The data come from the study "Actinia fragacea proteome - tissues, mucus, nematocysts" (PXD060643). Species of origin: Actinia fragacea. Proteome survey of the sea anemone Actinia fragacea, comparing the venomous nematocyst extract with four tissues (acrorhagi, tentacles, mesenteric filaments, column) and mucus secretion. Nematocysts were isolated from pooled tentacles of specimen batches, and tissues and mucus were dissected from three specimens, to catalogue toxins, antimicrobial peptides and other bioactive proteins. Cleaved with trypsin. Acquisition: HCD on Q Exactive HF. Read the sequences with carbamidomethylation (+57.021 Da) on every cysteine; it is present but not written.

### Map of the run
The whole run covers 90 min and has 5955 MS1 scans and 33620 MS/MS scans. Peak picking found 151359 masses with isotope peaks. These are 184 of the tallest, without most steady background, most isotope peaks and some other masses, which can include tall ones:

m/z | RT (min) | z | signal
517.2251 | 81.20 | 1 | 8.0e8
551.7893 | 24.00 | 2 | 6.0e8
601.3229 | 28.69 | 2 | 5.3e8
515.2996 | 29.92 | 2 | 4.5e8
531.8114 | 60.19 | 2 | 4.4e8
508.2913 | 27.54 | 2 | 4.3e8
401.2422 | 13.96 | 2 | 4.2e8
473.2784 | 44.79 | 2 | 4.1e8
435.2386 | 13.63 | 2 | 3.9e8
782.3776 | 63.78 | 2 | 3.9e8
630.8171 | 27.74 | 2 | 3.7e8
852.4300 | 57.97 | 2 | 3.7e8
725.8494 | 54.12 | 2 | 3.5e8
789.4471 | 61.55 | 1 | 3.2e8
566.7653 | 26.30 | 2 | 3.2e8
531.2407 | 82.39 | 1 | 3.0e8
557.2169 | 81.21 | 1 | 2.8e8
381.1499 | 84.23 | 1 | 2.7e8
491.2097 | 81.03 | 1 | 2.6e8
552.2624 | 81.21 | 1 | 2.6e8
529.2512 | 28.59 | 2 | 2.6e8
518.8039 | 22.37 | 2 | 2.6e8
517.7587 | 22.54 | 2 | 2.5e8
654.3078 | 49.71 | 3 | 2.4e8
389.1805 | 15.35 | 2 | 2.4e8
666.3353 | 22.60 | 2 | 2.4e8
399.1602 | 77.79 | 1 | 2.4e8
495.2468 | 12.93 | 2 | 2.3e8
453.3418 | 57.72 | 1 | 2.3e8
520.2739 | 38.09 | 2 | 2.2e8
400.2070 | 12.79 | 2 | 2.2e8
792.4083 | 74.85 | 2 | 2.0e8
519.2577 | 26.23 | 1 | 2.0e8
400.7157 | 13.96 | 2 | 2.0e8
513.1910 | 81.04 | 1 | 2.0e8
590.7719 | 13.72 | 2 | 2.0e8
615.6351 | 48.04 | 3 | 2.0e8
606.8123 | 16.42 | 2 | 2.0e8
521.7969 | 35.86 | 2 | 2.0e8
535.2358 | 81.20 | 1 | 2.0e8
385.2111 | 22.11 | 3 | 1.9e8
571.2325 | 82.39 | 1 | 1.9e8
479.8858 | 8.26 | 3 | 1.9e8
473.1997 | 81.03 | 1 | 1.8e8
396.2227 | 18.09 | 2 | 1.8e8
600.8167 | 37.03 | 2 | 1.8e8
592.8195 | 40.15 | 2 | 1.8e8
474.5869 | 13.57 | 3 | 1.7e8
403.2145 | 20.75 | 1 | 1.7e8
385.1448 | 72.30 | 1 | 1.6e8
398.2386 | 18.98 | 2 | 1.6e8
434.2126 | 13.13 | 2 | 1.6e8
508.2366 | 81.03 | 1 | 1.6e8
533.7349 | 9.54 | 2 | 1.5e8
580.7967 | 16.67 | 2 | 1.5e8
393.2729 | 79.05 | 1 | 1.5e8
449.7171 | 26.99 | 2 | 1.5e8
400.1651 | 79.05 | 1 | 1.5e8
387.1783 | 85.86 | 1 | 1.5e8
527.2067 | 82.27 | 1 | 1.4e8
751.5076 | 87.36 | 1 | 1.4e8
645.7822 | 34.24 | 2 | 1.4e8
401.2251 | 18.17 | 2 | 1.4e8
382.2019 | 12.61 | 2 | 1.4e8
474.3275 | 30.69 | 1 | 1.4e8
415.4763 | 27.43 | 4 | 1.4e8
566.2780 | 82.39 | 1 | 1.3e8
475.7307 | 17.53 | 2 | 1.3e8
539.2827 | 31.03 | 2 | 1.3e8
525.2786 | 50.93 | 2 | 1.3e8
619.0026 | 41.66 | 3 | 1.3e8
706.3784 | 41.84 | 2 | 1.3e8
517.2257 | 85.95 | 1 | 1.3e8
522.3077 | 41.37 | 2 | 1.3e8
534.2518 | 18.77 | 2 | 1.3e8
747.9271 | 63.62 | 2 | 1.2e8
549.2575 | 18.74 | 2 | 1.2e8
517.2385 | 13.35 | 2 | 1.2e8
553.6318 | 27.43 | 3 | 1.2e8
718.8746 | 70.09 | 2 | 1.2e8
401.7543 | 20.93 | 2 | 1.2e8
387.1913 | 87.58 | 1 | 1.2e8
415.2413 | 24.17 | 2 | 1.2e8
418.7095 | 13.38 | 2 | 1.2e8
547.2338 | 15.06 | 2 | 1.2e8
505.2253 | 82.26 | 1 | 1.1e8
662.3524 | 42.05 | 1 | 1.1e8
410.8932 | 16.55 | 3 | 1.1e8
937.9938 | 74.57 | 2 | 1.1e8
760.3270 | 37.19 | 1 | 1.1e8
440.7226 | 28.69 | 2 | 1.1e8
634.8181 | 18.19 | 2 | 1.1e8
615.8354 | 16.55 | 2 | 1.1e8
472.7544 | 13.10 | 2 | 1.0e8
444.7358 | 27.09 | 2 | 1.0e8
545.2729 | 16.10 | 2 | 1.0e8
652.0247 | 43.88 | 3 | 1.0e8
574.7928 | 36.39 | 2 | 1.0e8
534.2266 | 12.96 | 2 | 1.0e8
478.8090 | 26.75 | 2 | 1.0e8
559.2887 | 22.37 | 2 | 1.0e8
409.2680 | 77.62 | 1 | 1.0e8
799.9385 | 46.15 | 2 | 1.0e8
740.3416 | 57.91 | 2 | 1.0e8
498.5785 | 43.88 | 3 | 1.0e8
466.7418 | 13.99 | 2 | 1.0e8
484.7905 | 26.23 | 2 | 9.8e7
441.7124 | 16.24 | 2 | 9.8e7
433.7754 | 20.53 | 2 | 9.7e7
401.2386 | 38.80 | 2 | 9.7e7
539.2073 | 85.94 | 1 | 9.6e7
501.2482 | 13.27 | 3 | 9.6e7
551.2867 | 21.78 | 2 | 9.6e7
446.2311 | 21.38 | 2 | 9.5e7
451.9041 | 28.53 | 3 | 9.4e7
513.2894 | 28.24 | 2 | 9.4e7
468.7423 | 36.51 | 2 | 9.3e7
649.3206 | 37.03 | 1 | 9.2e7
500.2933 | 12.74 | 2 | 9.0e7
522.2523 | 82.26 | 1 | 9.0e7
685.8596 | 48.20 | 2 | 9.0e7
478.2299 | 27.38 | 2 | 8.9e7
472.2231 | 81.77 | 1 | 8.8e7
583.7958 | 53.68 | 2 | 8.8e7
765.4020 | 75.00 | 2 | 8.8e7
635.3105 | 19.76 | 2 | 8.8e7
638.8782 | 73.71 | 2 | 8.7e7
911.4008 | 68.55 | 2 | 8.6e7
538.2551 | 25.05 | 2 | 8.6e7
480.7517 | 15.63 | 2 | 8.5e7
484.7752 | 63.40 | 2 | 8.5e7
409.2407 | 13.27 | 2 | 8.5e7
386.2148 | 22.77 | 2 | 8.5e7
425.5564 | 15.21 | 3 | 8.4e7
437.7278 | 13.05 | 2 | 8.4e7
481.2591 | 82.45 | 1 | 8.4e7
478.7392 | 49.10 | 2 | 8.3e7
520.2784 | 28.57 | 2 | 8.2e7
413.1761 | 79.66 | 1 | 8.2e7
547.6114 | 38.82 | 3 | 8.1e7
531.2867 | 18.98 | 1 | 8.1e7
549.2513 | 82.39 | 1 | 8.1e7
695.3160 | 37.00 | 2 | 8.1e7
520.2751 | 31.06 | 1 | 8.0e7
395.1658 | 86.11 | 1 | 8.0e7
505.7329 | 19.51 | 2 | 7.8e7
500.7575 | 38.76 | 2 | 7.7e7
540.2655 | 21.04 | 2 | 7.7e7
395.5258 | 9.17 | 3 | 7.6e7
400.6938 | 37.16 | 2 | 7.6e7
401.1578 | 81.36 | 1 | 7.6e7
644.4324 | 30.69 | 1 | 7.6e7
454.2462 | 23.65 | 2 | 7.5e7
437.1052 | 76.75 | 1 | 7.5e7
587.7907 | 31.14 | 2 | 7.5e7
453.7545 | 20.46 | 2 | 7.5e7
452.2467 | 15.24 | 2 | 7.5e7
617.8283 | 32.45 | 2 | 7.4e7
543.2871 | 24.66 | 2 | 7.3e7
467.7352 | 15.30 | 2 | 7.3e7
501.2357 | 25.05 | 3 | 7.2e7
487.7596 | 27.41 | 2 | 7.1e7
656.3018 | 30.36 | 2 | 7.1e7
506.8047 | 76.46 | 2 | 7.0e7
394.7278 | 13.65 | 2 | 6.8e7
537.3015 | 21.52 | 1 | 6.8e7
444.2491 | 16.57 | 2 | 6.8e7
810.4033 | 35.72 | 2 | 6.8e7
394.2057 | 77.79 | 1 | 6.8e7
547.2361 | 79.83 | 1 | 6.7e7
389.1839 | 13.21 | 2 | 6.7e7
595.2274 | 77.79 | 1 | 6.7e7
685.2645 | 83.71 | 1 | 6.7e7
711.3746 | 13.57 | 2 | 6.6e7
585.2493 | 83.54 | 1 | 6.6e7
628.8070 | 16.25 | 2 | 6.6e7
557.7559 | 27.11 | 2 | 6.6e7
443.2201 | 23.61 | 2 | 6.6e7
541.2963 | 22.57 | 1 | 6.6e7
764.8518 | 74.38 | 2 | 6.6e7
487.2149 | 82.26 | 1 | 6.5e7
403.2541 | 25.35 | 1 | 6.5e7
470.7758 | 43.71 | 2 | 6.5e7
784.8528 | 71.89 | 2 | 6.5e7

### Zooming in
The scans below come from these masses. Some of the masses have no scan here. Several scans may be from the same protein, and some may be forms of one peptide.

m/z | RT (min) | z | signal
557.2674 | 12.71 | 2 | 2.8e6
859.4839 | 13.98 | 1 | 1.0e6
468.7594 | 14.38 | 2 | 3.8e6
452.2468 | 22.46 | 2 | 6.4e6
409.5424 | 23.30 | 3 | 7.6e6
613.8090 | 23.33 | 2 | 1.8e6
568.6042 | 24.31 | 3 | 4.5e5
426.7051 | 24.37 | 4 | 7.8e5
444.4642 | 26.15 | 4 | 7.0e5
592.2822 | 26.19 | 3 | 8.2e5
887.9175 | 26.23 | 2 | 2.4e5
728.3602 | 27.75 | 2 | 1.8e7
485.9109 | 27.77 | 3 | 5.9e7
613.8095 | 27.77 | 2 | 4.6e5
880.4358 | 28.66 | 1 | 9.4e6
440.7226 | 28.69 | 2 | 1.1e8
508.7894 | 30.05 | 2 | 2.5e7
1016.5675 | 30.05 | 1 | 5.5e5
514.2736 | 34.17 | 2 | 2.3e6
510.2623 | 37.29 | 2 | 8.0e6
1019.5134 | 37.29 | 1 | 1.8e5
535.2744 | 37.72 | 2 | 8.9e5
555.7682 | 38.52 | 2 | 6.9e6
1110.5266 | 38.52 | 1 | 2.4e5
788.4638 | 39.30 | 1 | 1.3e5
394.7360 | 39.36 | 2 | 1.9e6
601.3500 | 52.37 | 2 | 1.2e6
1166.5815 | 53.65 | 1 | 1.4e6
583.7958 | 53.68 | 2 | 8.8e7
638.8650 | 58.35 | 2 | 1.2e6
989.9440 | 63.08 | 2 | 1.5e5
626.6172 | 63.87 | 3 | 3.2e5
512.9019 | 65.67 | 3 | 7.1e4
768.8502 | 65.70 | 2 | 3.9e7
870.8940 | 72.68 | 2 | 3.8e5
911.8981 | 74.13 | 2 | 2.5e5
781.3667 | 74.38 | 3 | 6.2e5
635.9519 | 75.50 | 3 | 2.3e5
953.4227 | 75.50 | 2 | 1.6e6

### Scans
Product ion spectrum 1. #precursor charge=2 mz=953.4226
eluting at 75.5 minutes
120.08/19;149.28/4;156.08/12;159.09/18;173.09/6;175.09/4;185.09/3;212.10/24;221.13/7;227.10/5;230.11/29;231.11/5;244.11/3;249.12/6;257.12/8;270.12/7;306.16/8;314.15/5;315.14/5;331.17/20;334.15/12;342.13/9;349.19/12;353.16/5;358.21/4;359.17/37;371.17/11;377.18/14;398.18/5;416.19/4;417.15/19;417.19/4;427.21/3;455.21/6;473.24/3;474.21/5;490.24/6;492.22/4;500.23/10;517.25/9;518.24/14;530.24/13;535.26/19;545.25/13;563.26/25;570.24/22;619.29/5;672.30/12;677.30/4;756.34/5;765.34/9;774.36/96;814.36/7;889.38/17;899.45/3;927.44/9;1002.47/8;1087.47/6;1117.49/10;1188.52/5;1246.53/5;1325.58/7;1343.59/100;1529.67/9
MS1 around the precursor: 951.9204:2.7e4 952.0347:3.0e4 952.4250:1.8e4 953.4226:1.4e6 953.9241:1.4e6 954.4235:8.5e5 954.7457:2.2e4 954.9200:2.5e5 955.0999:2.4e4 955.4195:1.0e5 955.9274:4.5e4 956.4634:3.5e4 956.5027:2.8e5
Sequences that fit:
1) GATFWPEDIDPFLCTH: 99%
From: Acidic mammalian chitinase-like (LOC116305530, A0A6P8IZG9, Actinia tenebrosa)
Annotation:
156.08 y1
257.12 y2
417.15 y3
530.24 y4
677.30 y5
774.36 y6
889.38 y7
1002.47 y8
1117.49 y9
1246.53 y10
1343.59 y11
672.30 y11++
1529.67 y12
765.34 y12++
230.11 b3
377.18 b4
563.26 b5
756.34 y6-H2O
1325.58 y11-H2O
212.10 b3-H2O
359.17 b4-H2O
545.25 b5-H2O
349.19 a4
535.26 a5
173.09 internal AT
221.13 internal TF-CO
227.10 internal PE
231.11 internal TF-H2O
249.12 internal TF
306.16 internal FW-CO
334.15 internal FW
342.13 internal PED
358.21 internal PFL
455.21 internal PEDI
473.24 internal IDPF
518.24 internal PFLC
570.24 internal PEDID
619.29 internal PFLCT
120.08 imm(F)
159.09 imm(W)

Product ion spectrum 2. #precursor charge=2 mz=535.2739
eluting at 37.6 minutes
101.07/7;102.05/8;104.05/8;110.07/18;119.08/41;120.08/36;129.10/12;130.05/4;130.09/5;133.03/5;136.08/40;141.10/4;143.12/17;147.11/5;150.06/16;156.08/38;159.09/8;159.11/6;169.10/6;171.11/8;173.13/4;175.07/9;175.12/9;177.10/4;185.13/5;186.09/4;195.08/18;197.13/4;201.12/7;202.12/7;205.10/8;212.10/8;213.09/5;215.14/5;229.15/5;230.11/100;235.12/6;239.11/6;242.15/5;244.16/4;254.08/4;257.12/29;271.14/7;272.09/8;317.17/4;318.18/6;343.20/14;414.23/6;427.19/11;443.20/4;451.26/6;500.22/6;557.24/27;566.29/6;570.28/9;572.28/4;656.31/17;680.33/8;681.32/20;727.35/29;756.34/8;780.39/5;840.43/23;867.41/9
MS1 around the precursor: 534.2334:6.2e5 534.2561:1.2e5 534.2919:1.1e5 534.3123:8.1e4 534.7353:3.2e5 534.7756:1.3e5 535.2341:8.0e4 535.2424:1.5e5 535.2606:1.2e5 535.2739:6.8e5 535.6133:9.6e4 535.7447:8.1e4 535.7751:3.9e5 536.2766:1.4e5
Sequences that fit:
1) TQIAVGGWTH: 99%
From: Acidic mammalian chitinase-like (LOC116305530, A0A6P8IZG9, Actinia tenebrosa)
Annotation:
156.08 y1
257.12 y2
443.20 y3
500.22 y4
557.24 y5
656.31 y6
727.35 y7
840.43 y8
230.11 b2
343.20 b3
414.23 b4
239.11 y2-H2O
212.10 b2-H2O
213.09 b2-NH3
202.12 a2
143.12 internal AV-CO
171.11 internal AV
185.13 internal IA
242.15 internal QI
101.07 imm(Q)
110.07 imm(H)
159.09 imm(W)

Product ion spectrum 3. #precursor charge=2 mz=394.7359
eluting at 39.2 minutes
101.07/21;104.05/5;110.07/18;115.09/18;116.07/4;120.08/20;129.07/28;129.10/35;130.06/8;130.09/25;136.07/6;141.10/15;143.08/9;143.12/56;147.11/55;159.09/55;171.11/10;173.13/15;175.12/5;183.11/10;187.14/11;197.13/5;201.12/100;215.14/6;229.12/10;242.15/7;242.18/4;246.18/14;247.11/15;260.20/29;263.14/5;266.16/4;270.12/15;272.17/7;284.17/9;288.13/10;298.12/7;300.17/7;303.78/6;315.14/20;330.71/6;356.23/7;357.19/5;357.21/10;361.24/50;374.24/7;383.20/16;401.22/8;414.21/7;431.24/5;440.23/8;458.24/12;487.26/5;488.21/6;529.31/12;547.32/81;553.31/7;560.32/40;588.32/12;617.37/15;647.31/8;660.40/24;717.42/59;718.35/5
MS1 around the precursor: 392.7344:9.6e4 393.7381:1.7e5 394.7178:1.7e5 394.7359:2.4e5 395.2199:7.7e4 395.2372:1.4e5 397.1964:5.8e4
Sequences that fit:
1) AGLWTIK: 99%
From: Acidic mammalian chitinase-like (LOC116305530, A0A6P8IZG9, Actinia tenebrosa)
Annotation:
147.11 y1
260.20 y2
361.24 y3
547.32 y4
660.40 y5
330.71 y5++
717.42 y6
129.07 b2
242.15 b3
129.10 y1-H2O
130.09 y1-NH3
242.18 y2-H2O
529.31 y4-H2O
101.07 a2
143.12 internal GL-CO
171.11 internal GL
187.14 internal TI-CO
197.13 internal TI-H2O
215.14 internal TI
270.12 internal WT-H2O
272.17 internal LW-CO
288.13 internal WT
300.17 internal LW
357.19 internal GLW
383.20 internal LWT-H2O
401.22 internal LWT
458.24 internal GLWT
159.09 imm(W)

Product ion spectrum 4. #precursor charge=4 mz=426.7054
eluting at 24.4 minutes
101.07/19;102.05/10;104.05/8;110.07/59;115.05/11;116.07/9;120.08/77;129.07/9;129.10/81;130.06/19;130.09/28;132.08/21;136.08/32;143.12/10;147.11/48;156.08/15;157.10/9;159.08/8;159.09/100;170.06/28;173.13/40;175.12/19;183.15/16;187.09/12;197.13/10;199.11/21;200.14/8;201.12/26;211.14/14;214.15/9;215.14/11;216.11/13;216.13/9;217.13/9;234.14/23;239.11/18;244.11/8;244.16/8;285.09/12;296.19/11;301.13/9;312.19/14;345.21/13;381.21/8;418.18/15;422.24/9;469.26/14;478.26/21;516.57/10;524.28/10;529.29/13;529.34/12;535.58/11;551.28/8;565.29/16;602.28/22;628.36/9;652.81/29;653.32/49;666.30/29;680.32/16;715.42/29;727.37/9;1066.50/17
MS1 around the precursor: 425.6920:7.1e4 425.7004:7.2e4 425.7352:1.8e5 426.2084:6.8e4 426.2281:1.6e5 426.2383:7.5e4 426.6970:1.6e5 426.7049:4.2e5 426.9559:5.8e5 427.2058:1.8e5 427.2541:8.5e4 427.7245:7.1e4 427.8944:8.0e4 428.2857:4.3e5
Sequences that fit:
1) VGGWTHEEKDSPFSK: 99%
From: Acidic mammalian chitinase-like (LOC116305530, A0A6P8IZG9, Actinia tenebrosa)
Annotation:
147.11 y1
234.14 y2
381.21 y3
478.26 y4
565.29 y5
680.32 y6
1066.50 y9
602.28 y10++
652.81 y11++
516.57 y13+++
535.58 y14+++
157.10 b2
130.09 y1-NH3
216.13 y2-H2O
129.10 a2
115.05 internal GG
216.11 internal GW-CO
239.11 internal TH
244.11 internal GW
301.13 internal GGW
102.05 imm(E)
110.07 imm(H)
120.08 imm(F)
159.09 imm(W)

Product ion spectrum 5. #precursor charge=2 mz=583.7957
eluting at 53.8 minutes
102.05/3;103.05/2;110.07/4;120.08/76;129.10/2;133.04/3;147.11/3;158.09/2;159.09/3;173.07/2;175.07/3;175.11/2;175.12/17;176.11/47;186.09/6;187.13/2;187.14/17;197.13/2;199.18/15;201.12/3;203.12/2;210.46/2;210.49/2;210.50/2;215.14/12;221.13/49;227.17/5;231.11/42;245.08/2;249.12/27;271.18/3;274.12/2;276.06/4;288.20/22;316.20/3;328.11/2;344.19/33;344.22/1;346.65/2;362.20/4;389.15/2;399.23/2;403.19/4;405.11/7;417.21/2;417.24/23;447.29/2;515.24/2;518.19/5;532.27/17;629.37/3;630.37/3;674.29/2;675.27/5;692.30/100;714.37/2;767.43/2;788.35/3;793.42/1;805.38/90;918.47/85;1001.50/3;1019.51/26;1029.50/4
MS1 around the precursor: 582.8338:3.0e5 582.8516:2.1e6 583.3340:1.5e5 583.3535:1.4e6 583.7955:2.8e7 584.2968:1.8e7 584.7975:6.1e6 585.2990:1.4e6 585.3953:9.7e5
Sequences that fit:
1) FTLLCDELR: 99%
From: Acidic mammalian chitinase-like (LOC116305530, A0A6P8IZG9, Actinia tenebrosa)
Annotation:
175.12 y1
288.20 y2
417.24 y3
532.27 y4
692.30 y5
346.65 y5++
805.38 y6
403.19 y6++
918.47 y7
1019.51 y8
249.12 b2
362.20 b3
158.09 y1-NH3
271.18 y2-NH3
399.23 y3-H2O
515.24 y4-NH3
674.29 y5-H2O
675.27 y5-NH3
788.35 y6-NH3
1001.50 y8-H2O
231.11 b2-H2O
344.19 b3-H2O
221.13 a2
187.14 internal TL-CO
197.13 internal TL-H2O
199.18 internal LL-CO
215.14 internal TL
227.17 internal LL
245.08 internal DE
274.12 internal LC
276.06 internal CD
389.15 internal LCD
405.11 internal CDE
518.19 internal LCDE
120.08 imm(F)
133.04 imm(C(cam))

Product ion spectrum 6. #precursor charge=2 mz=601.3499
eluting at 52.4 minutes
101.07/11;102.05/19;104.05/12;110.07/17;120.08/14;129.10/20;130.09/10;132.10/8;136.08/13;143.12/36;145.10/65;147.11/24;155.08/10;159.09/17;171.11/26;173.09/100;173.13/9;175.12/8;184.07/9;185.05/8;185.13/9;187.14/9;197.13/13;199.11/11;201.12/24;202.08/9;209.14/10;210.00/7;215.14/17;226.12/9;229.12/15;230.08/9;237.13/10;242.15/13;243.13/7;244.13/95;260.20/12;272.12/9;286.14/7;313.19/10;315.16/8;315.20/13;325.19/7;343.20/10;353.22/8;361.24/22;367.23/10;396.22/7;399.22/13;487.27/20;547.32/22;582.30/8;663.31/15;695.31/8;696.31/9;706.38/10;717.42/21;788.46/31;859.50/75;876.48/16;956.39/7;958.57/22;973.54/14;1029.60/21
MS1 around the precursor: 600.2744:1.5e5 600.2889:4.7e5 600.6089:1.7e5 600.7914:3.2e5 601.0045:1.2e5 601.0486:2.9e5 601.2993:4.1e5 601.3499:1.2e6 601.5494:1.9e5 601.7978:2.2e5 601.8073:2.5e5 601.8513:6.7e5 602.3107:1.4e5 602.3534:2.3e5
Against scan 3, the neutral mass is about 413.23 Da heavier. Recurring here: that scan's y1, y2, y3, y4 and y6.
Sequences that fit:
1) TAAVAAGLWTIK: 99%
From: Acidic mammalian chitinase-like (LOC116305530, A0A6P8IZG9, Actinia tenebrosa)
Annotation:
147.11 y1
260.20 y2
361.24 y3
547.32 y4
717.42 y6
788.46 y7
859.50 y8
958.57 y9
1029.60 y10
173.09 b2
244.13 b3
343.20 b4
129.10 y1-H2O
130.09 y1-NH3
155.08 b2-H2O
226.12 b3-H2O
325.19 b4-H2O
396.22 b5-H2O
145.10 a2
315.20 a4
143.12 internal AV-CO
171.11 internal AV
187.14 internal TI-CO
197.13 internal TI-H2O
215.14 internal TI
242.15 internal AAV
313.19 internal AAVA
159.09 imm(W)

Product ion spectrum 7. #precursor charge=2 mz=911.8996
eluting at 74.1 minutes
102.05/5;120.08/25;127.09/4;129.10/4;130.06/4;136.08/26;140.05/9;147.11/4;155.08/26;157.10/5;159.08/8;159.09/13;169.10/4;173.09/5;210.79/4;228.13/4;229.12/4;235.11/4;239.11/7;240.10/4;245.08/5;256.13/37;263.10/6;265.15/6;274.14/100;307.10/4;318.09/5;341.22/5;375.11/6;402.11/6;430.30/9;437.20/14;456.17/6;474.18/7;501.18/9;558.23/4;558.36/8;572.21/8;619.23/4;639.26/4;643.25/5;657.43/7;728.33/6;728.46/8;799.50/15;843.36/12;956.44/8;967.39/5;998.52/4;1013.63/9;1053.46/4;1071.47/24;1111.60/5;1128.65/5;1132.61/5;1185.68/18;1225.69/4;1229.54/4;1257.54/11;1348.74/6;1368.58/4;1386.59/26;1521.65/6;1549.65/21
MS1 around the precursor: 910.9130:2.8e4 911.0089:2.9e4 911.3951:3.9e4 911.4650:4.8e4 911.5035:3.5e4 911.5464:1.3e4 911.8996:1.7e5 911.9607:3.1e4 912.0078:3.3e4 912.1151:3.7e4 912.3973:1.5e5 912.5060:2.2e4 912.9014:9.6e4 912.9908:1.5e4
Sequences that fit:
1) THGFDGLDLDWEYPGT: 99%
From: Acidic mammalian chitinase-like (LOC116305530, A0A6P8IZG9, Actinia tenebrosa)
Annotation:
274.14 y3
437.20 y4
239.11 b2
558.23 b5
728.33 b7
843.36 b8
956.44 b9
1071.47 b10
1257.54 b11
1386.59 b12
1549.65 b13
102.05 y1-H2O
159.08 y2-H2O
256.13 y3-H2O
1053.46 b10-H2O
1368.58 b12-H2O
1229.54 a11
1521.65 a13
127.09 internal PG-CO
155.08 internal PG
229.12 internal LD
235.11 internal FD-CO
263.10 internal FD
120.08 imm(F)
136.08 imm(Y)
159.09 imm(W)

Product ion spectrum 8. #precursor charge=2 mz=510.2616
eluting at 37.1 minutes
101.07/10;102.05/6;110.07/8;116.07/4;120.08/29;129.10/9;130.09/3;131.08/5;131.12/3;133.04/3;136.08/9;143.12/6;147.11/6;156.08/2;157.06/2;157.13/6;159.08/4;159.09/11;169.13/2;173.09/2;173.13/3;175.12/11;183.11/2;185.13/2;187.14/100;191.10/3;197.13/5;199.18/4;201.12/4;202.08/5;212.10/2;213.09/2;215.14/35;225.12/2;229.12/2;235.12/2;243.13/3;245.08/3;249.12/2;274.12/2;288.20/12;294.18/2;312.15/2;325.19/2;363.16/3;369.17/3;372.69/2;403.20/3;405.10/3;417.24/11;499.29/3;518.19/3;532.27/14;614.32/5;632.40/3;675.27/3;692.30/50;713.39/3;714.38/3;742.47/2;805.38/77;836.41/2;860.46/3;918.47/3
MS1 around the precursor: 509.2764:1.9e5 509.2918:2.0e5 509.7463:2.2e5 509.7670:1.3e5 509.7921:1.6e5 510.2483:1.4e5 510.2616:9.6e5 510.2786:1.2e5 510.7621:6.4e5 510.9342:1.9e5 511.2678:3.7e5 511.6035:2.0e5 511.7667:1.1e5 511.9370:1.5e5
Relative to scan 5, the neutral mass is about 147.07 Da lighter. Recurring here: scan 5's y1, y2, y3, y4, y5, y6, y6++ and y7. Shifted by that mass: scan 5's b3 to 215.14 (b2 here).
Sequences that fit:
1) TLLCDELR: 99%
From: Acidic mammalian chitinase-like (LOC116305530, A0A6P8IZG9, Actinia tenebrosa)
Annotation:
175.12 y1
288.20 y2
417.24 y3
532.27 y4
692.30 y5
805.38 y6
403.20 y6++
918.47 y7
215.14 b2
675.27 y5-NH3
197.13 b2-H2O
187.14 a2
225.12 internal EL-H2O
243.13 internal EL
245.08 internal DE
274.12 internal LC
405.10 internal CDE
518.19 internal LCDE
102.05 imm(E)
133.04 imm(C(cam))

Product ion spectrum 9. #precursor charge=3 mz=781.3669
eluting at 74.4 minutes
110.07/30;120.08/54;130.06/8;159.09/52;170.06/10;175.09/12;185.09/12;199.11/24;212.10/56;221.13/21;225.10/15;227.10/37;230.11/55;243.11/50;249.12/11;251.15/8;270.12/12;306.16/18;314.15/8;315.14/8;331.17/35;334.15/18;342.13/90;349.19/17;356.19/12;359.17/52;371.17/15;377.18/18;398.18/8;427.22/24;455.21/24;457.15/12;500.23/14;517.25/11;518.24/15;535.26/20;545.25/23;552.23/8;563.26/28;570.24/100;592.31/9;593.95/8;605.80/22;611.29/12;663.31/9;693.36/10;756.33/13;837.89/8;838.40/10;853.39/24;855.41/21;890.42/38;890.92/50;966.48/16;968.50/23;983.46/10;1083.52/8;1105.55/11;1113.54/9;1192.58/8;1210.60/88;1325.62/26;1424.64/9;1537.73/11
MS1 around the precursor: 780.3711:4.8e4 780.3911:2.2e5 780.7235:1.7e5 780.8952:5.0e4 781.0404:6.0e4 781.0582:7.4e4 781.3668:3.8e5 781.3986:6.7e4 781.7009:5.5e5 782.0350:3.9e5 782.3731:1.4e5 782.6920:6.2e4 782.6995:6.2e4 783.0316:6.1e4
Relative to scan 1, the neutral mass is about 436.25 Da heavier. Recurring here: that scan's b3, b4 and b5. Shifted by that mass: that scan's y1 to 592.31 (y5 here), y2 to 693.36 (y6 here), y3 to 853.39 (y7 here), y4 to 966.48 (y8 here), y5 to 1113.54 (y9 here).
Sequences that fit:
1) GATFWPEDIDPFLCTHVIHS: 99%
From: Acidic mammalian chitinase-like (LOC116305530, A0A6P8IZG9, Actinia tenebrosa)
Annotation:
243.11 y2
356.19 y3
592.31 y5
693.36 y6
853.39 y7
966.48 y8
1113.54 y9
1210.60 y10
605.80 y10++
1325.62 y11
663.31 y11++
890.42 y15++
983.46 y16++
230.11 b3
377.18 b4
563.26 b5
225.10 y2-H2O
1192.58 y10-H2O
212.10 b3-H2O
359.17 b4-H2O
545.25 b5-H2O
349.19 a4
535.26 a5
199.11 internal PE-CO
221.13 internal TF-CO
227.10 internal PE
249.12 internal TF
251.15 internal IH
306.16 internal FW-CO
334.15 internal FW
342.13 internal PED
455.21 internal PEDI
570.24 internal PEDID
110.07 imm(H)
120.08 imm(F)
159.09 imm(W)
890.92 y15++ 13C

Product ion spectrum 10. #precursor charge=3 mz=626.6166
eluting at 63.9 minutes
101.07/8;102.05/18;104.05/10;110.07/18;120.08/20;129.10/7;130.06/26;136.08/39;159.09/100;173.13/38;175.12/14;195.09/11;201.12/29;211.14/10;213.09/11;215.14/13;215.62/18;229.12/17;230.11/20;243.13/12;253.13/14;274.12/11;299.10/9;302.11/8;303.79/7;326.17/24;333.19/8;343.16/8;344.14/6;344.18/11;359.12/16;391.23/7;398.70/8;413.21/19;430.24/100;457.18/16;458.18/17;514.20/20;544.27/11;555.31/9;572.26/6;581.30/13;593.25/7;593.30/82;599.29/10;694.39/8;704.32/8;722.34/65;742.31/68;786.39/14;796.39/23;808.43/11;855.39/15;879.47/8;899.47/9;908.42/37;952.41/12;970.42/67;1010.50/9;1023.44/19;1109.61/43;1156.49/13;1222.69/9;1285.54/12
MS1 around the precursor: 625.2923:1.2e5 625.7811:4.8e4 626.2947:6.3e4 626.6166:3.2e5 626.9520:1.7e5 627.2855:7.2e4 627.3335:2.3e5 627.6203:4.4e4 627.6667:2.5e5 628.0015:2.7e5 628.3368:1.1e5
Sequences that fit:
1) HGFDGLDLDWEYPGTR: 99%
From: Acidic mammalian chitinase-like (LOC116305530, A0A6P8IZG9, Actinia tenebrosa)
Annotation:
175.12 y1
333.19 y3
430.24 y4
215.62 y4++
593.30 y5
722.34 y6
908.42 y7
1023.44 y8
195.09 b2
457.18 b4
514.20 b5
742.31 b7
855.39 b8
970.42 b9
1156.49 b10
1285.54 b11
413.21 y4-NH3
704.32 y6-H2O
952.41 b9-H2O
201.12 internal LD-CO
229.12 internal LD
274.12 internal DW-CO
302.11 internal DW
344.14 internal DLD
102.05 imm(E)
110.07 imm(H)
120.08 imm(F)
136.08 imm(Y)
159.09 imm(W)

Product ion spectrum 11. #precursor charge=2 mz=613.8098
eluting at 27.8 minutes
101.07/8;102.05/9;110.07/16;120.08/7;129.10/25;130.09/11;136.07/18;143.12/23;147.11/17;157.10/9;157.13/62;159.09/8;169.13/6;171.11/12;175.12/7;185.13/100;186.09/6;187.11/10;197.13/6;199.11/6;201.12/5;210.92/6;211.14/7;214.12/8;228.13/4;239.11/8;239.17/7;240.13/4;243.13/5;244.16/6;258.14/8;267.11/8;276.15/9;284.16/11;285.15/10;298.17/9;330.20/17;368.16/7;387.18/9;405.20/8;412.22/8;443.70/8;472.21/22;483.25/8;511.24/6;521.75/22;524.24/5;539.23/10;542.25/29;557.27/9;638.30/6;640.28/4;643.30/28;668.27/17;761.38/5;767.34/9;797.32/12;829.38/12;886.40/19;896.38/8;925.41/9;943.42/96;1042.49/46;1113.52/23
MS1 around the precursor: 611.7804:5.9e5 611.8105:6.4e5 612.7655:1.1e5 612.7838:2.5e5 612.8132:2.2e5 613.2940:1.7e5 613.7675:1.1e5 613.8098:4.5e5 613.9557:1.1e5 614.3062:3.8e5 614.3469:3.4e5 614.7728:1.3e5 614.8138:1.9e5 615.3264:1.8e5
Sequences that fit:
1) IAVGGWTHEEK: 99%
From: Acidic mammalian chitinase-like (LOC116305530, A0A6P8IZG9, Actinia tenebrosa)
Annotation:
147.11 y1
276.15 y2
405.20 y3
542.25 y4
643.30 y5
829.38 y6
886.40 y7
443.70 y7++
943.42 y8
472.21 y8++
1042.49 y9
521.75 y9++
1113.52 y10
557.27 y10++
185.13 b2
129.10 y1-H2O
130.09 y1-NH3
258.14 y2-H2O
387.18 y3-H2O
524.24 y4-H2O
925.41 y8-H2O
157.13 a2
143.12 internal AV-CO
157.10 internal VG
171.11 internal AV
214.12 internal VGG
228.13 internal AVG
239.11 internal TH
267.11 internal HE
285.15 internal AVGG
368.16 internal THE
102.05 imm(E)
110.07 imm(H)
159.09 imm(W)

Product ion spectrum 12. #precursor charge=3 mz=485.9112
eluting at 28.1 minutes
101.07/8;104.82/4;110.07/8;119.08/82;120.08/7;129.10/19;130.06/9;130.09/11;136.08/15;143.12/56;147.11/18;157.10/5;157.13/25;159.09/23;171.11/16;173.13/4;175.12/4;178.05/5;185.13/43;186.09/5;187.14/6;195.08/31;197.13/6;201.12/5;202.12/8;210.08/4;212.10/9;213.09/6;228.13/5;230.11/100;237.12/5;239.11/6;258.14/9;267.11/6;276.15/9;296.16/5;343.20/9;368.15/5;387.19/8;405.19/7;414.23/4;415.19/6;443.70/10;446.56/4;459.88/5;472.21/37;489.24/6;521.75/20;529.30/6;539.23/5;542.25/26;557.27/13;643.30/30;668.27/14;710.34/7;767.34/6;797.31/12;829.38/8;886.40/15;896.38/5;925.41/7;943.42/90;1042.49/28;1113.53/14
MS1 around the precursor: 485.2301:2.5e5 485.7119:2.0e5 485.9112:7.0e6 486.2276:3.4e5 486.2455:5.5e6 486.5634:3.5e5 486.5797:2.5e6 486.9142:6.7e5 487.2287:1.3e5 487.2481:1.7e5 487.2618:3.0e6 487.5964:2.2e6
Against scan 11, the neutral mass is about 229.11 Da heavier. The two peak together, so the shorter may have broken off the longer in the ion source. Recurring here: scan 11's y7, y7++, y8, y8++, y9, y9++, y10 and y10++. Shifted by that mass: that scan's b2 to 414.23 (b4 here).
Sequences that fit:
1) TQIAVGGWTHEEK: 99%
From: Acidic mammalian chitinase-like (LOC116305530, A0A6P8IZG9, Actinia tenebrosa)
Annotation:
147.11 y1
276.15 y2
405.19 y3
542.25 y4
643.30 y5
829.38 y6
415.19 y6++
886.40 y7
443.70 y7++
943.42 y8
472.21 y8++
1042.49 y9
521.75 y9++
1113.53 y10
557.27 y10++
230.11 b2
343.20 b3
414.23 b4
129.10 y1-H2O
130.09 y1-NH3
258.14 y2-H2O
387.19 y3-H2O
925.41 y8-H2O
212.10 b2-H2O
213.09 b2-NH3
202.12 a2
143.12 internal AV-CO
157.10 internal VG
157.13 internal IA-CO
171.11 internal AV
185.13 internal IA
228.13 internal AVG
239.11 internal TH
267.11 internal HE
368.15 internal THE
101.07 imm(Q)
110.07 imm(H)
159.09 imm(W)

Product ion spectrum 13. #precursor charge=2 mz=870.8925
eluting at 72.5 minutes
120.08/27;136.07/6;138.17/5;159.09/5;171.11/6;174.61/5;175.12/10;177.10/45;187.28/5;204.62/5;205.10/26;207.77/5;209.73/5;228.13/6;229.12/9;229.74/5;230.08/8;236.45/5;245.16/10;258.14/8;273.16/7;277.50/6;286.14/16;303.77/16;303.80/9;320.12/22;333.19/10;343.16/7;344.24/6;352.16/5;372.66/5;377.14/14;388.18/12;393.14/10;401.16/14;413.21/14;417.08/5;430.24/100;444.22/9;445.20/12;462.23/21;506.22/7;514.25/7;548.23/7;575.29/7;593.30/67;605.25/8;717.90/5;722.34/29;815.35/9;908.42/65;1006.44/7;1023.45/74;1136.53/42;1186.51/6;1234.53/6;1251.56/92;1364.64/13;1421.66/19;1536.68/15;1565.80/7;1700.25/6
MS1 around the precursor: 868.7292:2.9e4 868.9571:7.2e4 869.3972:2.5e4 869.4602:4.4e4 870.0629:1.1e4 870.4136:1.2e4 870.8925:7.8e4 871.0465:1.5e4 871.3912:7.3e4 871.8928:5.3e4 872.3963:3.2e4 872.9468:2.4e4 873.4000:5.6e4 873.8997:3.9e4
Relative to scan 10, this peptide measures about 137.06 Da lighter. Shared peaks include scan 10's y1, y3, y4, y5, y6, y7 and y8. Moved by the same mass: that scan's b4 to 320.12 (b3 here), b5 to 377.14 (b4 here), b7 to 605.25 (b6 here).
Sequences that fit:
1) GFDGLDLDWEYPGTR: 99%
From: Acidic mammalian chitinase-like (LOC116305530, A0A6P8IZG9, Actinia tenebrosa)
Annotation:
175.12 y1
333.19 y3
430.24 y4
593.30 y5
722.34 y6
908.42 y7
1023.45 y8
1136.53 y9
1251.56 y10
1364.64 y11
1421.66 y12
1536.68 y13
205.10 b2
320.12 b3
377.14 b4
605.25 b6
413.21 y4-NH3
575.29 y5-H2O
1234.53 y10-NH3
815.35 b8-H2O
177.10 a2
171.11 internal GL
229.12 internal LD
286.14 internal DGL
401.16 internal DGLD
120.08 imm(F)
136.07 imm(Y)
159.09 imm(W)

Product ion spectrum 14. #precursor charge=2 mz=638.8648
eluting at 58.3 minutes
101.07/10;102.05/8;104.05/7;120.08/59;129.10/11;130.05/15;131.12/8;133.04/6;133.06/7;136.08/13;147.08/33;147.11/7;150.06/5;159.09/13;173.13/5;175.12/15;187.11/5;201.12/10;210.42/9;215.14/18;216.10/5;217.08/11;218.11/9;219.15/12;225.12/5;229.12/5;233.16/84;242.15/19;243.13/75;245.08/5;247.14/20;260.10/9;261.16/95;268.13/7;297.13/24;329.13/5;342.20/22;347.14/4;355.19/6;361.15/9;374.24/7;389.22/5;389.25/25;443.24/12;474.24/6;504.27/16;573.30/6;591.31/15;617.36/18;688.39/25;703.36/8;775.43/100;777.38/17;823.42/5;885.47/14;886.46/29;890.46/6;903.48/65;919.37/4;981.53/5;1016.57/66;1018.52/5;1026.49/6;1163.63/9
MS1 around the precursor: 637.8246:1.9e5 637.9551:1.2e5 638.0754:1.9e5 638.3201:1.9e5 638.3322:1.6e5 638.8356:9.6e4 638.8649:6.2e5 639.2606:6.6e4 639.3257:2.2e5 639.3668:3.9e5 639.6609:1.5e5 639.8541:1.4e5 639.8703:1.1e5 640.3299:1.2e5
Sequences that fit:
1) IFIQSAIDTLR: 99%
From: Acidic mammalian chitinase-like (LOC116305530, A0A6P8IZG9, Actinia tenebrosa)
Annotation:
175.12 y1
389.25 y3
504.27 y4
617.36 y5
688.39 y6
775.43 y7
903.48 y8
1016.57 y9
1163.63 y10
261.16 b2
374.24 b3
885.47 y8-H2O
886.46 y8-NH3
443.24 y8-H2O++
233.16 a2
201.12 internal ID-CO
215.14 internal TL
216.10 internal QS
217.08 internal DT
229.12 internal ID
242.15 internal IQ
389.22 internal FIQ
101.07 imm(Q)
120.08 imm(F)

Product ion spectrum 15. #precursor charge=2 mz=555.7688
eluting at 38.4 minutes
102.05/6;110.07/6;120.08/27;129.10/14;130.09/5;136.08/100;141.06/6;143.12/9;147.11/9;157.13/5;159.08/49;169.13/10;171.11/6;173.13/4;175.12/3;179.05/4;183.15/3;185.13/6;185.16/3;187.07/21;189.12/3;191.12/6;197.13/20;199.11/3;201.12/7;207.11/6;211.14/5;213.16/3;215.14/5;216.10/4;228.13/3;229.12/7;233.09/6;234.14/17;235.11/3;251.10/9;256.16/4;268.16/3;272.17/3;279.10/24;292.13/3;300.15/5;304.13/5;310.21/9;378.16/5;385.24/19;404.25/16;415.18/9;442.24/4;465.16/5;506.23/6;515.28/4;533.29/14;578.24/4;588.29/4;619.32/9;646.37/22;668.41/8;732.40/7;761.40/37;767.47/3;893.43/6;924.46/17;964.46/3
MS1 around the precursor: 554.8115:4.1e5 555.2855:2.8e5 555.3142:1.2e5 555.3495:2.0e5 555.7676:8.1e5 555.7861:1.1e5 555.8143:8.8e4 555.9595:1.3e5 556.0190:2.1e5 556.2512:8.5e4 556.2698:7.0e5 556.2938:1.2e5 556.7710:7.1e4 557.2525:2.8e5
Sequences that fit:
1) DAYDIEGISK: 99%
From: Acidic mammalian chitinase-like (LOC116305530, A0A6P8IZG9, Actinia tenebrosa)
Annotation:
147.11 y1
234.14 y2
404.25 y4
533.29 y5
646.37 y6
761.40 y7
924.46 y8
187.07 b2
465.16 b4
578.24 b5
129.10 y1-H2O
130.09 y1-NH3
515.28 y5-H2O
159.08 a2
143.12 internal GI-CO
171.11 internal GI
173.13 internal IS-CO
201.12 internal IS
207.11 internal AY-CO
229.12 internal DI
235.11 internal AY
251.10 internal YD-CO
279.10 internal YD
300.15 internal IEG
415.18 internal DIEG
102.05 imm(E)
136.08 imm(Y)

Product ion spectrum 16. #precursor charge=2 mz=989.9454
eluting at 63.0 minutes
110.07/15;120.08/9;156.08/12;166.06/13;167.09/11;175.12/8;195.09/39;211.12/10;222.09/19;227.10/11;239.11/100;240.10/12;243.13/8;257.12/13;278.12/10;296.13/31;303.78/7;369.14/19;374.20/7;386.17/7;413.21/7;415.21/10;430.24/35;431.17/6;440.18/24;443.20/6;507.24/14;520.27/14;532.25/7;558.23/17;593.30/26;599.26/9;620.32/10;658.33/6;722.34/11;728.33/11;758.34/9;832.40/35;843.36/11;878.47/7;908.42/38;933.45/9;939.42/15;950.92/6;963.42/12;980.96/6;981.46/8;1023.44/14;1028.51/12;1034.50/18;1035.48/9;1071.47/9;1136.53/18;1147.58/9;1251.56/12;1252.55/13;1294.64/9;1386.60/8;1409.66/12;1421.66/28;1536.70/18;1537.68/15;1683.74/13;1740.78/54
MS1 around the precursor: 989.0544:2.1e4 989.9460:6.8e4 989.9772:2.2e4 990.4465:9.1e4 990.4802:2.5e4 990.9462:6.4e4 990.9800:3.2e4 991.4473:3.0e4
Against scan 10, this peptide measures about 101.05 Da heavier. Recurring here: that scan's y1, y4, y5, y6, y7 and y8. Moved by the same mass: scan 10's b2 to 296.13 (b3 here), b4 to 558.23 (b5 here), b7 to 843.36 (b8 here), b9 to 1071.47 (b10 here), b11 to 1386.60 (b12 here).
Sequences that fit:
1) THGFDGLDLDWEYPGTR: 99%
From: Acidic mammalian chitinase-like (LOC116305530, A0A6P8IZG9, Actinia tenebrosa)
Annotation:
175.12 y1
430.24 y4
593.30 y5
722.34 y6
908.42 y7
1023.44 y8
1136.53 y9
1251.56 y10
1421.66 y12
1536.70 y13
1683.74 y14
1740.78 y15
939.42 y16++
239.11 b2
296.13 b3
443.20 b4
558.23 b5
728.33 b7
843.36 b8
1071.47 b10
1386.60 b12
413.21 y4-NH3
278.12 b3-H2O
211.12 a2
415.21 a4
167.09 internal HG-CO
195.09 internal HG
110.07 imm(H)
120.08 imm(F)
1252.55 y10 13C

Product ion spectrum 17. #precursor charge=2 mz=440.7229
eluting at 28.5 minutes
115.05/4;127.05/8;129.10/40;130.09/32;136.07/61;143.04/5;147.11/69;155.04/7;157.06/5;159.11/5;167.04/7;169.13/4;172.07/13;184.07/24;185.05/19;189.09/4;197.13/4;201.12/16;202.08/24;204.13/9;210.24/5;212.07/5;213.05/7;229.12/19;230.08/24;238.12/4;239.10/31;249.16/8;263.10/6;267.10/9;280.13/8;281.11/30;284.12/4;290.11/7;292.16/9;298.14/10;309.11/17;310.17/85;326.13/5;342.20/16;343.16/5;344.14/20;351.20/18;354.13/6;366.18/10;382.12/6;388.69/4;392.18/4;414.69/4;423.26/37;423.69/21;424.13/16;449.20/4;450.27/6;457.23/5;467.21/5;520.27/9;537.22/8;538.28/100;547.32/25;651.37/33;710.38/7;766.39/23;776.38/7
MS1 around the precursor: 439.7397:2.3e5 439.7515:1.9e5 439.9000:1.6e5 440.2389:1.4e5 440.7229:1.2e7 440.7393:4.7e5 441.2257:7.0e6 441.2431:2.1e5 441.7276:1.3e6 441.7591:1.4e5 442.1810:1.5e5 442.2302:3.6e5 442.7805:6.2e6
Sequences that fit:
1) NDLDLYK: 99%
From: Acidic mammalian chitinase-like (LOC116305530, A0A6P8IZG9, Actinia tenebrosa)
Annotation:
147.11 y1
310.17 y2
423.26 y3
538.28 y4
651.37 y5
766.39 y6
230.08 b2
343.16 b3
129.10 y1-H2O
130.09 y1-NH3
292.16 y2-H2O
520.27 y4-H2O
212.07 b2-H2O
213.05 b2-NH3
326.13 b3-NH3
202.08 a2
201.12 internal DL-CO
229.12 internal DL
342.20 internal LDL
344.14 internal DLD
392.18 internal DLY
457.23 internal DLDL
136.07 imm(Y)

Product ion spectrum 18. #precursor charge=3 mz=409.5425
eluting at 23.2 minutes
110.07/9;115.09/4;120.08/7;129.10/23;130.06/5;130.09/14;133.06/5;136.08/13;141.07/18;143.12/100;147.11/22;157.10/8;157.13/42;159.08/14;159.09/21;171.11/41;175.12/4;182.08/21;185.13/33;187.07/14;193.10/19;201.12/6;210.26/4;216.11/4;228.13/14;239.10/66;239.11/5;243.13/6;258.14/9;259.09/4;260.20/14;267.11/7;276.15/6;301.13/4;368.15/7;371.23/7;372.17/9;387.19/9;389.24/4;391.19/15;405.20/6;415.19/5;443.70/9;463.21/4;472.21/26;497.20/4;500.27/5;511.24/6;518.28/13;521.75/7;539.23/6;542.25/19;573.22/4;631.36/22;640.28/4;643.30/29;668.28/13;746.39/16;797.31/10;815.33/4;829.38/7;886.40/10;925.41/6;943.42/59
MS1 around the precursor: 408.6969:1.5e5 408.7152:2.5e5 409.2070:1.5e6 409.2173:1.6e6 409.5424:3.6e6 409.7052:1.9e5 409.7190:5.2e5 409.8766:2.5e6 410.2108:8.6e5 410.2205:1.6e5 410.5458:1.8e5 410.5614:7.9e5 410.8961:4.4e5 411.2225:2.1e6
Same neutral mass as scan 11, in a different charge state, but 5 min earlier. Shared peaks include scan 11's y4, y5, y6, y7, y7++, y8, y8++ and y9++.
Sequences that fit:
1) IAVGGWTHEEK: 99%
From: Acidic mammalian chitinase-like (LOC116305530, A0A6P8IZG9, Actinia tenebrosa)
Annotation:
147.11 y1
276.15 y2
405.20 y3
542.25 y4
643.30 y5
829.38 y6
415.19 y6++
886.40 y7
443.70 y7++
943.42 y8
472.21 y8++
521.75 y9++
185.13 b2
129.10 y1-H2O
130.09 y1-NH3
258.14 y2-H2O
387.19 y3-H2O
925.41 y8-H2O
463.21 y8-H2O++
157.13 a2
228.13 internal AVG
301.13 internal GGW
368.15 internal THE
497.20 internal THEE
110.07 imm(H)
159.09 imm(W)

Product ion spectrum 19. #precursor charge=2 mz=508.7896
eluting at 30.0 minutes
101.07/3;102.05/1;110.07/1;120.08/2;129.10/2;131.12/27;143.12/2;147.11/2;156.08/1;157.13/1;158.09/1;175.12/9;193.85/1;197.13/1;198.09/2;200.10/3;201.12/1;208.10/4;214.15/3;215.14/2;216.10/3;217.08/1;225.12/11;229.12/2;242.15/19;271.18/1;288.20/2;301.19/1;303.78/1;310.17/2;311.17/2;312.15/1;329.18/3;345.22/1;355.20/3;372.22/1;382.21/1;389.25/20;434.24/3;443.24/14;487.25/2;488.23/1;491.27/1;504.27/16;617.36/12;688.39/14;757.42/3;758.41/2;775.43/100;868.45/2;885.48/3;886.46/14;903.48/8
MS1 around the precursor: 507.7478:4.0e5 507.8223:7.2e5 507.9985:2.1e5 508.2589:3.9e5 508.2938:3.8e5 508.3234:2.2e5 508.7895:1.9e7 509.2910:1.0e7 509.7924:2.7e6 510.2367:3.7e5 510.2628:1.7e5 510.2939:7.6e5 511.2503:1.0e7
Compared with scan 14, this peptide measures about 260.15 Da lighter. Recurring here: scan 14's y1, y3, y4, y5, y6, y7 and y8.
Sequences that fit:
1) IQSAIDTLR: 99%
From: Acidic mammalian chitinase-like (LOC116305530, A0A6P8IZG9, Actinia tenebrosa)
Annotation:
175.12 y1
288.20 y2
389.25 y3
504.27 y4
617.36 y5
688.39 y6
775.43 y7
903.48 y8
242.15 b2
329.18 b3
158.09 y1-NH3
271.18 y2-NH3
372.22 y3-NH3
487.25 y4-NH3
757.42 y7-H2O
885.48 y8-H2O
886.46 y8-NH3
443.24 y8-H2O++
225.12 b2-NH3
311.17 b3-H2O
312.15 b3-NH3
382.21 b4-H2O
214.15 a2
301.19 a3
197.13 internal TL-H2O
198.09 internal QS-H2O
201.12 internal ID-CO
215.14 internal TL
216.10 internal QS
217.08 internal DT
229.12 internal ID
101.07 imm(Q)

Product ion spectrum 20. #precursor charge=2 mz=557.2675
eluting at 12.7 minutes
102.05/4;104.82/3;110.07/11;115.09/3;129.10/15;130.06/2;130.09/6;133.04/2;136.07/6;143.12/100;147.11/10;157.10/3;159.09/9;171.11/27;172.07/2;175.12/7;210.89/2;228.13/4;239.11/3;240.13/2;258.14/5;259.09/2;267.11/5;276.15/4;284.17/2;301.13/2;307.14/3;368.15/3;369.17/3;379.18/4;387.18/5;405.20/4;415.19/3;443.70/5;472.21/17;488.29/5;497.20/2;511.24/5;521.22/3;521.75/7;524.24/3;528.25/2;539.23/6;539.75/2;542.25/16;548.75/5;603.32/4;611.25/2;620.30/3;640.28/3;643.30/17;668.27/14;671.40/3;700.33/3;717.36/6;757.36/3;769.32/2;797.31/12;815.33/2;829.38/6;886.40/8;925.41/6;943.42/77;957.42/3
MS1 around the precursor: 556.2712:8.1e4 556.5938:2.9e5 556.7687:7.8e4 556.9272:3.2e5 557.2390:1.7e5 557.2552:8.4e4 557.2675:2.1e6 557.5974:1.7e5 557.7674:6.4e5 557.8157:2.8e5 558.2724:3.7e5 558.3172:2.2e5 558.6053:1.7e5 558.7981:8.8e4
Relative to scan 11, this peptide measures about 113.08 Da lighter. Shared peaks include that scan's y4, y5, y6, y7, y7++, y8, y8++ and y9++.
Sequences that fit:
1) AVGGWTHEEK: 99%
From: Acidic mammalian chitinase-like (LOC116305530, A0A6P8IZG9, Actinia tenebrosa)
Annotation:
147.11 y1
276.15 y2
405.20 y3
542.25 y4
643.30 y5
829.38 y6
415.19 y6++
886.40 y7
443.70 y7++
943.42 y8
472.21 y8++
521.75 y9++
171.11 b2
228.13 b3
129.10 y1-H2O
130.09 y1-NH3
258.14 y2-H2O
387.18 y3-H2O
524.24 y4-H2O
925.41 y8-H2O
143.12 a2
548.75 precursor-NH3++
157.10 internal VG
239.11 internal TH
259.09 internal EE
267.11 internal HE
301.13 internal GGW
368.15 internal THE
497.20 internal THEE
102.05 imm(E)
110.07 imm(H)
159.09 imm(W)

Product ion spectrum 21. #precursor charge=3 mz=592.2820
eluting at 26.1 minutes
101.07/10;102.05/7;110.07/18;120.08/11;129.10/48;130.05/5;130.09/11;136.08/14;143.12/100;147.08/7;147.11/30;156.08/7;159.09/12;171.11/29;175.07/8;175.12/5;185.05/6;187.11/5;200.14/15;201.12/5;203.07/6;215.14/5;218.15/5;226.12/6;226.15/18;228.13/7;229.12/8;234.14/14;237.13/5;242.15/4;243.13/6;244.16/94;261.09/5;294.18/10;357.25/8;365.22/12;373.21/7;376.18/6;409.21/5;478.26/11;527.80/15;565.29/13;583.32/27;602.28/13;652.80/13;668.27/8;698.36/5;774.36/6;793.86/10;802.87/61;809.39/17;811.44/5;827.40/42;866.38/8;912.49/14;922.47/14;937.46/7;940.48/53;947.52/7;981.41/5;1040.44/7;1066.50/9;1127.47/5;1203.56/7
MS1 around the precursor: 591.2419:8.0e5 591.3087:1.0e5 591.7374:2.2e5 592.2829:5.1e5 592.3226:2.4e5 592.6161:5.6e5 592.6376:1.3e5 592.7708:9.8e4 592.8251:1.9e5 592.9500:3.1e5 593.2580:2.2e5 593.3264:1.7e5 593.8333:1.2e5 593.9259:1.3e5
Relative to scan 4, this peptide measures about 71.03 Da heavier. The peaks in common include scan 4's y1, y2, y4, y5, y9, y10++ and y11++. Shifted by that mass: scan 4's b2 to 228.13 (b3 here).
Sequences that fit:
1) AVGGWTHEEKDSPFSK: 99%
From: Acidic mammalian chitinase-like (LOC116305530, A0A6P8IZG9, Actinia tenebrosa)
Annotation:
147.11 y1
234.14 y2
478.26 y4
565.29 y5
937.46 y8
1066.50 y9
1203.56 y10
602.28 y10++
652.80 y11++
774.36 y13++
802.87 y14++
171.11 b2
228.13 b3
129.10 y1-H2O
130.09 y1-NH3
793.86 y14-H2O++
143.12 a2
200.14 a3
175.07 internal DS-CO
185.05 internal DS-H2O
203.07 internal DS
102.05 imm(E)
110.07 imm(H)
120.08 imm(F)
159.09 imm(W)

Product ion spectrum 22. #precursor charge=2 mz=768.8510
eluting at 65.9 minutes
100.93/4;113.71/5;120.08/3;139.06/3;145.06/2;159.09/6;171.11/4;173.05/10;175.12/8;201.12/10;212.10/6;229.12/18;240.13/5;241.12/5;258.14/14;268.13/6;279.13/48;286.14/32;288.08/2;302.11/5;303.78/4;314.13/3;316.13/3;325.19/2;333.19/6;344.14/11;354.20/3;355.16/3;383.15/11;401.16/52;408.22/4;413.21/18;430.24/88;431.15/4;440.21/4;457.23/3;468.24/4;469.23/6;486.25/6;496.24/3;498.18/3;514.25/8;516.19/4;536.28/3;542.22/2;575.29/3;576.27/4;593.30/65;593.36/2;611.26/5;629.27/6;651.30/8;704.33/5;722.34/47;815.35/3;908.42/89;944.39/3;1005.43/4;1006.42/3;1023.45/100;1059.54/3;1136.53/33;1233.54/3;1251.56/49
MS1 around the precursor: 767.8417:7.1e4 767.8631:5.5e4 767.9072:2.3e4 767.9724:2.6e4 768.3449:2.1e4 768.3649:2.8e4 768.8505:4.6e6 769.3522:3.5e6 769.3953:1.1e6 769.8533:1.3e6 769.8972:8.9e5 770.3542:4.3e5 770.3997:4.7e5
Against scan 13, this peptide measures about 204.08 Da lighter. Recurring here: that scan's y3, y4, y5, y6, y7, y8, y9 and y10. Shifted by that mass: that scan's b4 to 173.05 (b2 here), b6 to 401.16 (b4 here).
Sequences that fit:
1) DGLDLDWEYPGTR: 99%
From: Acidic mammalian chitinase-like (LOC116305530, A0A6P8IZG9, Actinia tenebrosa)
Annotation:
175.12 y1
333.19 y3
430.24 y4
593.30 y5
722.34 y6
908.42 y7
1023.45 y8
1136.53 y9
1251.56 y10
173.05 b2
286.14 b3
401.16 b4
514.25 b5
629.27 b6
815.35 b7
944.39 b8
413.21 y4-NH3
575.29 y5-H2O
576.27 y5-NH3
704.33 y6-H2O
1005.43 y8-H2O
1006.42 y8-NH3
1233.54 y10-H2O
268.13 b3-H2O
383.15 b4-H2O
496.24 b5-H2O
611.26 b6-H2O
145.06 a2
258.14 a3
486.25 a5
171.11 internal GL
201.12 internal LD-CO
229.12 internal LD
302.11 internal DW
316.13 internal WE
344.14 internal DLD
431.15 internal DWE
457.23 internal LDLD
159.09 imm(W)

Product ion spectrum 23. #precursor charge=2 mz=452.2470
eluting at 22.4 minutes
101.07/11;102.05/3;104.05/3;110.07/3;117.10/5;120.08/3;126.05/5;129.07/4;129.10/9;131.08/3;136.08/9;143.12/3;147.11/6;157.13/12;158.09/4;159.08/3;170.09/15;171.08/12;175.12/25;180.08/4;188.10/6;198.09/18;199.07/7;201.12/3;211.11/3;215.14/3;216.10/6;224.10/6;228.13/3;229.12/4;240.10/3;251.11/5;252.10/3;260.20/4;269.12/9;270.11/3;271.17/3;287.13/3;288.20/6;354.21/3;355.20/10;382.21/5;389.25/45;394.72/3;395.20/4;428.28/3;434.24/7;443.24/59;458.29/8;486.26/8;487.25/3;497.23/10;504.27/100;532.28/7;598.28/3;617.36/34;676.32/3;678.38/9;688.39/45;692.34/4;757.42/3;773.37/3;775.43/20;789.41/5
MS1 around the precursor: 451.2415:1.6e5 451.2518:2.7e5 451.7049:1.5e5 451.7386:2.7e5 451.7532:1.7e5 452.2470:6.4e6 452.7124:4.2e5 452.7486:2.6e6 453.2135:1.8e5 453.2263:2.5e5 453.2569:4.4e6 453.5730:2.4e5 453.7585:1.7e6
Compared with scan 19, this peptide measures about 113.09 Da lighter. Shared peaks include that scan's y1, y2, y3, y4, y5, y6 and y7. Shifted by that mass: that scan's b3 to 216.10 (b2 here).
Sequences that fit:
1) QSAIDTLR: 99%
From: Acidic mammalian chitinase-like (LOC116305530, A0A6P8IZG9, Actinia tenebrosa)
Annotation:
175.12 y1
288.20 y2
389.25 y3
504.27 y4
617.36 y5
688.39 y6
775.43 y7
216.10 b2
287.13 b3
158.09 y1-NH3
271.17 y2-NH3
486.26 y4-H2O
487.25 y4-NH3
757.42 y7-H2O
198.09 b2-H2O
199.07 b2-NH3
269.12 b3-H2O
270.11 b3-NH3
382.21 b4-H2O
497.23 b5-H2O
598.28 b6-H2O
101.07 a1
188.10 a2
443.24 precursor-H2O++
131.08 internal SA-CO
159.08 internal SA
201.12 internal ID-CO
215.14 internal TL
229.12 internal ID

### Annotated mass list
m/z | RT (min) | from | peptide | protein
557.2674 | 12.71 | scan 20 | AVGGWTHEEK | Acidic mammalian chitinase-like (A0A6P8IZG9)
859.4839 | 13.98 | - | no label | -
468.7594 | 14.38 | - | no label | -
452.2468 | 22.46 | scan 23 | QSAIDTLR | Acidic mammalian chitinase-like (A0A6P8IZG9)
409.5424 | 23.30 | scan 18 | IAVGGWTHEEK | Acidic mammalian chitinase-like (A0A6P8IZG9)
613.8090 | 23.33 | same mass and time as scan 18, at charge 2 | IAVGGWTHEEK | Acidic mammalian chitinase-like (A0A6P8IZG9)
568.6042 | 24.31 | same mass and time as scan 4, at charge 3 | VGGWTHEEKDSPFSK | Acidic mammalian chitinase-like (A0A6P8IZG9)
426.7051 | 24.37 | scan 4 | VGGWTHEEKDSPFSK | Acidic mammalian chitinase-like (A0A6P8IZG9)
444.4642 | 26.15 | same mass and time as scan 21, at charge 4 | AVGGWTHEEKDSPFSK | Acidic mammalian chitinase-like (A0A6P8IZG9)
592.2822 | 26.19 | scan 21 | AVGGWTHEEKDSPFSK | Acidic mammalian chitinase-like (A0A6P8IZG9)
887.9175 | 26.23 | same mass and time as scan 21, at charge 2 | AVGGWTHEEKDSPFSK | Acidic mammalian chitinase-like (A0A6P8IZG9)
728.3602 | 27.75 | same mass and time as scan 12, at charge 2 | TQIAVGGWTHEEK | Acidic mammalian chitinase-like (A0A6P8IZG9)
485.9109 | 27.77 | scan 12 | TQIAVGGWTHEEK | Acidic mammalian chitinase-like (A0A6P8IZG9)
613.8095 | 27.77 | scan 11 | IAVGGWTHEEK | Acidic mammalian chitinase-like (A0A6P8IZG9)
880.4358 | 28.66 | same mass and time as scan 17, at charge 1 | NDLDLYK | Acidic mammalian chitinase-like (A0A6P8IZG9)
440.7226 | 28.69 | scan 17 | NDLDLYK | Acidic mammalian chitinase-like (A0A6P8IZG9)
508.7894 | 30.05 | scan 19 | IQSAIDTLR | Acidic mammalian chitinase-like (A0A6P8IZG9)
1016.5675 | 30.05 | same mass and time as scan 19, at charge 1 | IQSAIDTLR | Acidic mammalian chitinase-like (A0A6P8IZG9)
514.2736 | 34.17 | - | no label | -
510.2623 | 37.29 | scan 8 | TLLCDELR | Acidic mammalian chitinase-like (A0A6P8IZG9)
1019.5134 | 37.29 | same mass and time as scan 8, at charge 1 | TLLCDELR | Acidic mammalian chitinase-like (A0A6P8IZG9)
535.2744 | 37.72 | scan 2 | TQIAVGGWTH | Acidic mammalian chitinase-like (A0A6P8IZG9)
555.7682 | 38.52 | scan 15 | DAYDIEGISK | Acidic mammalian chitinase-like (A0A6P8IZG9)
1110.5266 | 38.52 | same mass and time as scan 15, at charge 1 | DAYDIEGISK | Acidic mammalian chitinase-like (A0A6P8IZG9)
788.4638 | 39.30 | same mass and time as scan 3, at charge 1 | AGLWTIK | Acidic mammalian chitinase-like (A0A6P8IZG9)
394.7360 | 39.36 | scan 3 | AGLWTIK | Acidic mammalian chitinase-like (A0A6P8IZG9)
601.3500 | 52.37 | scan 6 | TAAVAAGLWTIK | Acidic mammalian chitinase-like (A0A6P8IZG9)
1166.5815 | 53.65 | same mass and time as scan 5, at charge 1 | FTLLCDELR | Acidic mammalian chitinase-like (A0A6P8IZG9)
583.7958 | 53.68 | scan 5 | FTLLCDELR | Acidic mammalian chitinase-like (A0A6P8IZG9)
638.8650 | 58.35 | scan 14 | IFIQSAIDTLR | Acidic mammalian chitinase-like (A0A6P8IZG9)
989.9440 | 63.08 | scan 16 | THGFDGLDLDWEYPGTR | Acidic mammalian chitinase-like (A0A6P8IZG9)
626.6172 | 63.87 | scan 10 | HGFDGLDLDWEYPGTR | Acidic mammalian chitinase-like (A0A6P8IZG9)
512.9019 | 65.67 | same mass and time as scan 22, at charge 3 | DGLDLDWEYPGTR | Acidic mammalian chitinase-like (A0A6P8IZG9)
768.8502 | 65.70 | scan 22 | DGLDLDWEYPGTR | Acidic mammalian chitinase-like (A0A6P8IZG9)
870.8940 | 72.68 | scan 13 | GFDGLDLDWEYPGTR | Acidic mammalian chitinase-like (A0A6P8IZG9)
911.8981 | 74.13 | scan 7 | THGFDGLDLDWEYPGT | Acidic mammalian chitinase-like (A0A6P8IZG9)
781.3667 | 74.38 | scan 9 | GATFWPEDIDPFLCTHVIHS | Acidic mammalian chitinase-like (A0A6P8IZG9)
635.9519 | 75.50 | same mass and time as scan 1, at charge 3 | GATFWPEDIDPFLCTH | Acidic mammalian chitinase-like (A0A6P8IZG9)
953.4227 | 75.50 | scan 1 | GATFWPEDIDPFLCTH | Acidic mammalian chitinase-like (A0A6P8IZG9)

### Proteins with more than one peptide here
- Scans 1, 2, 3, 4, 5, 6, 7, 8, 9, 10, 11, 12, 13, 14, 15, 16, 17, 18, 19, 20, 21, 22 and 23: 22 peptides of Acidic mammalian chitinase-like (LOC116305530, A0A6P8IZG9, Actinia tenebrosa). These scans cover residues 36-55, 72-78, 92-110, 120-147, 158-166 and 184-205 of its 757 residues.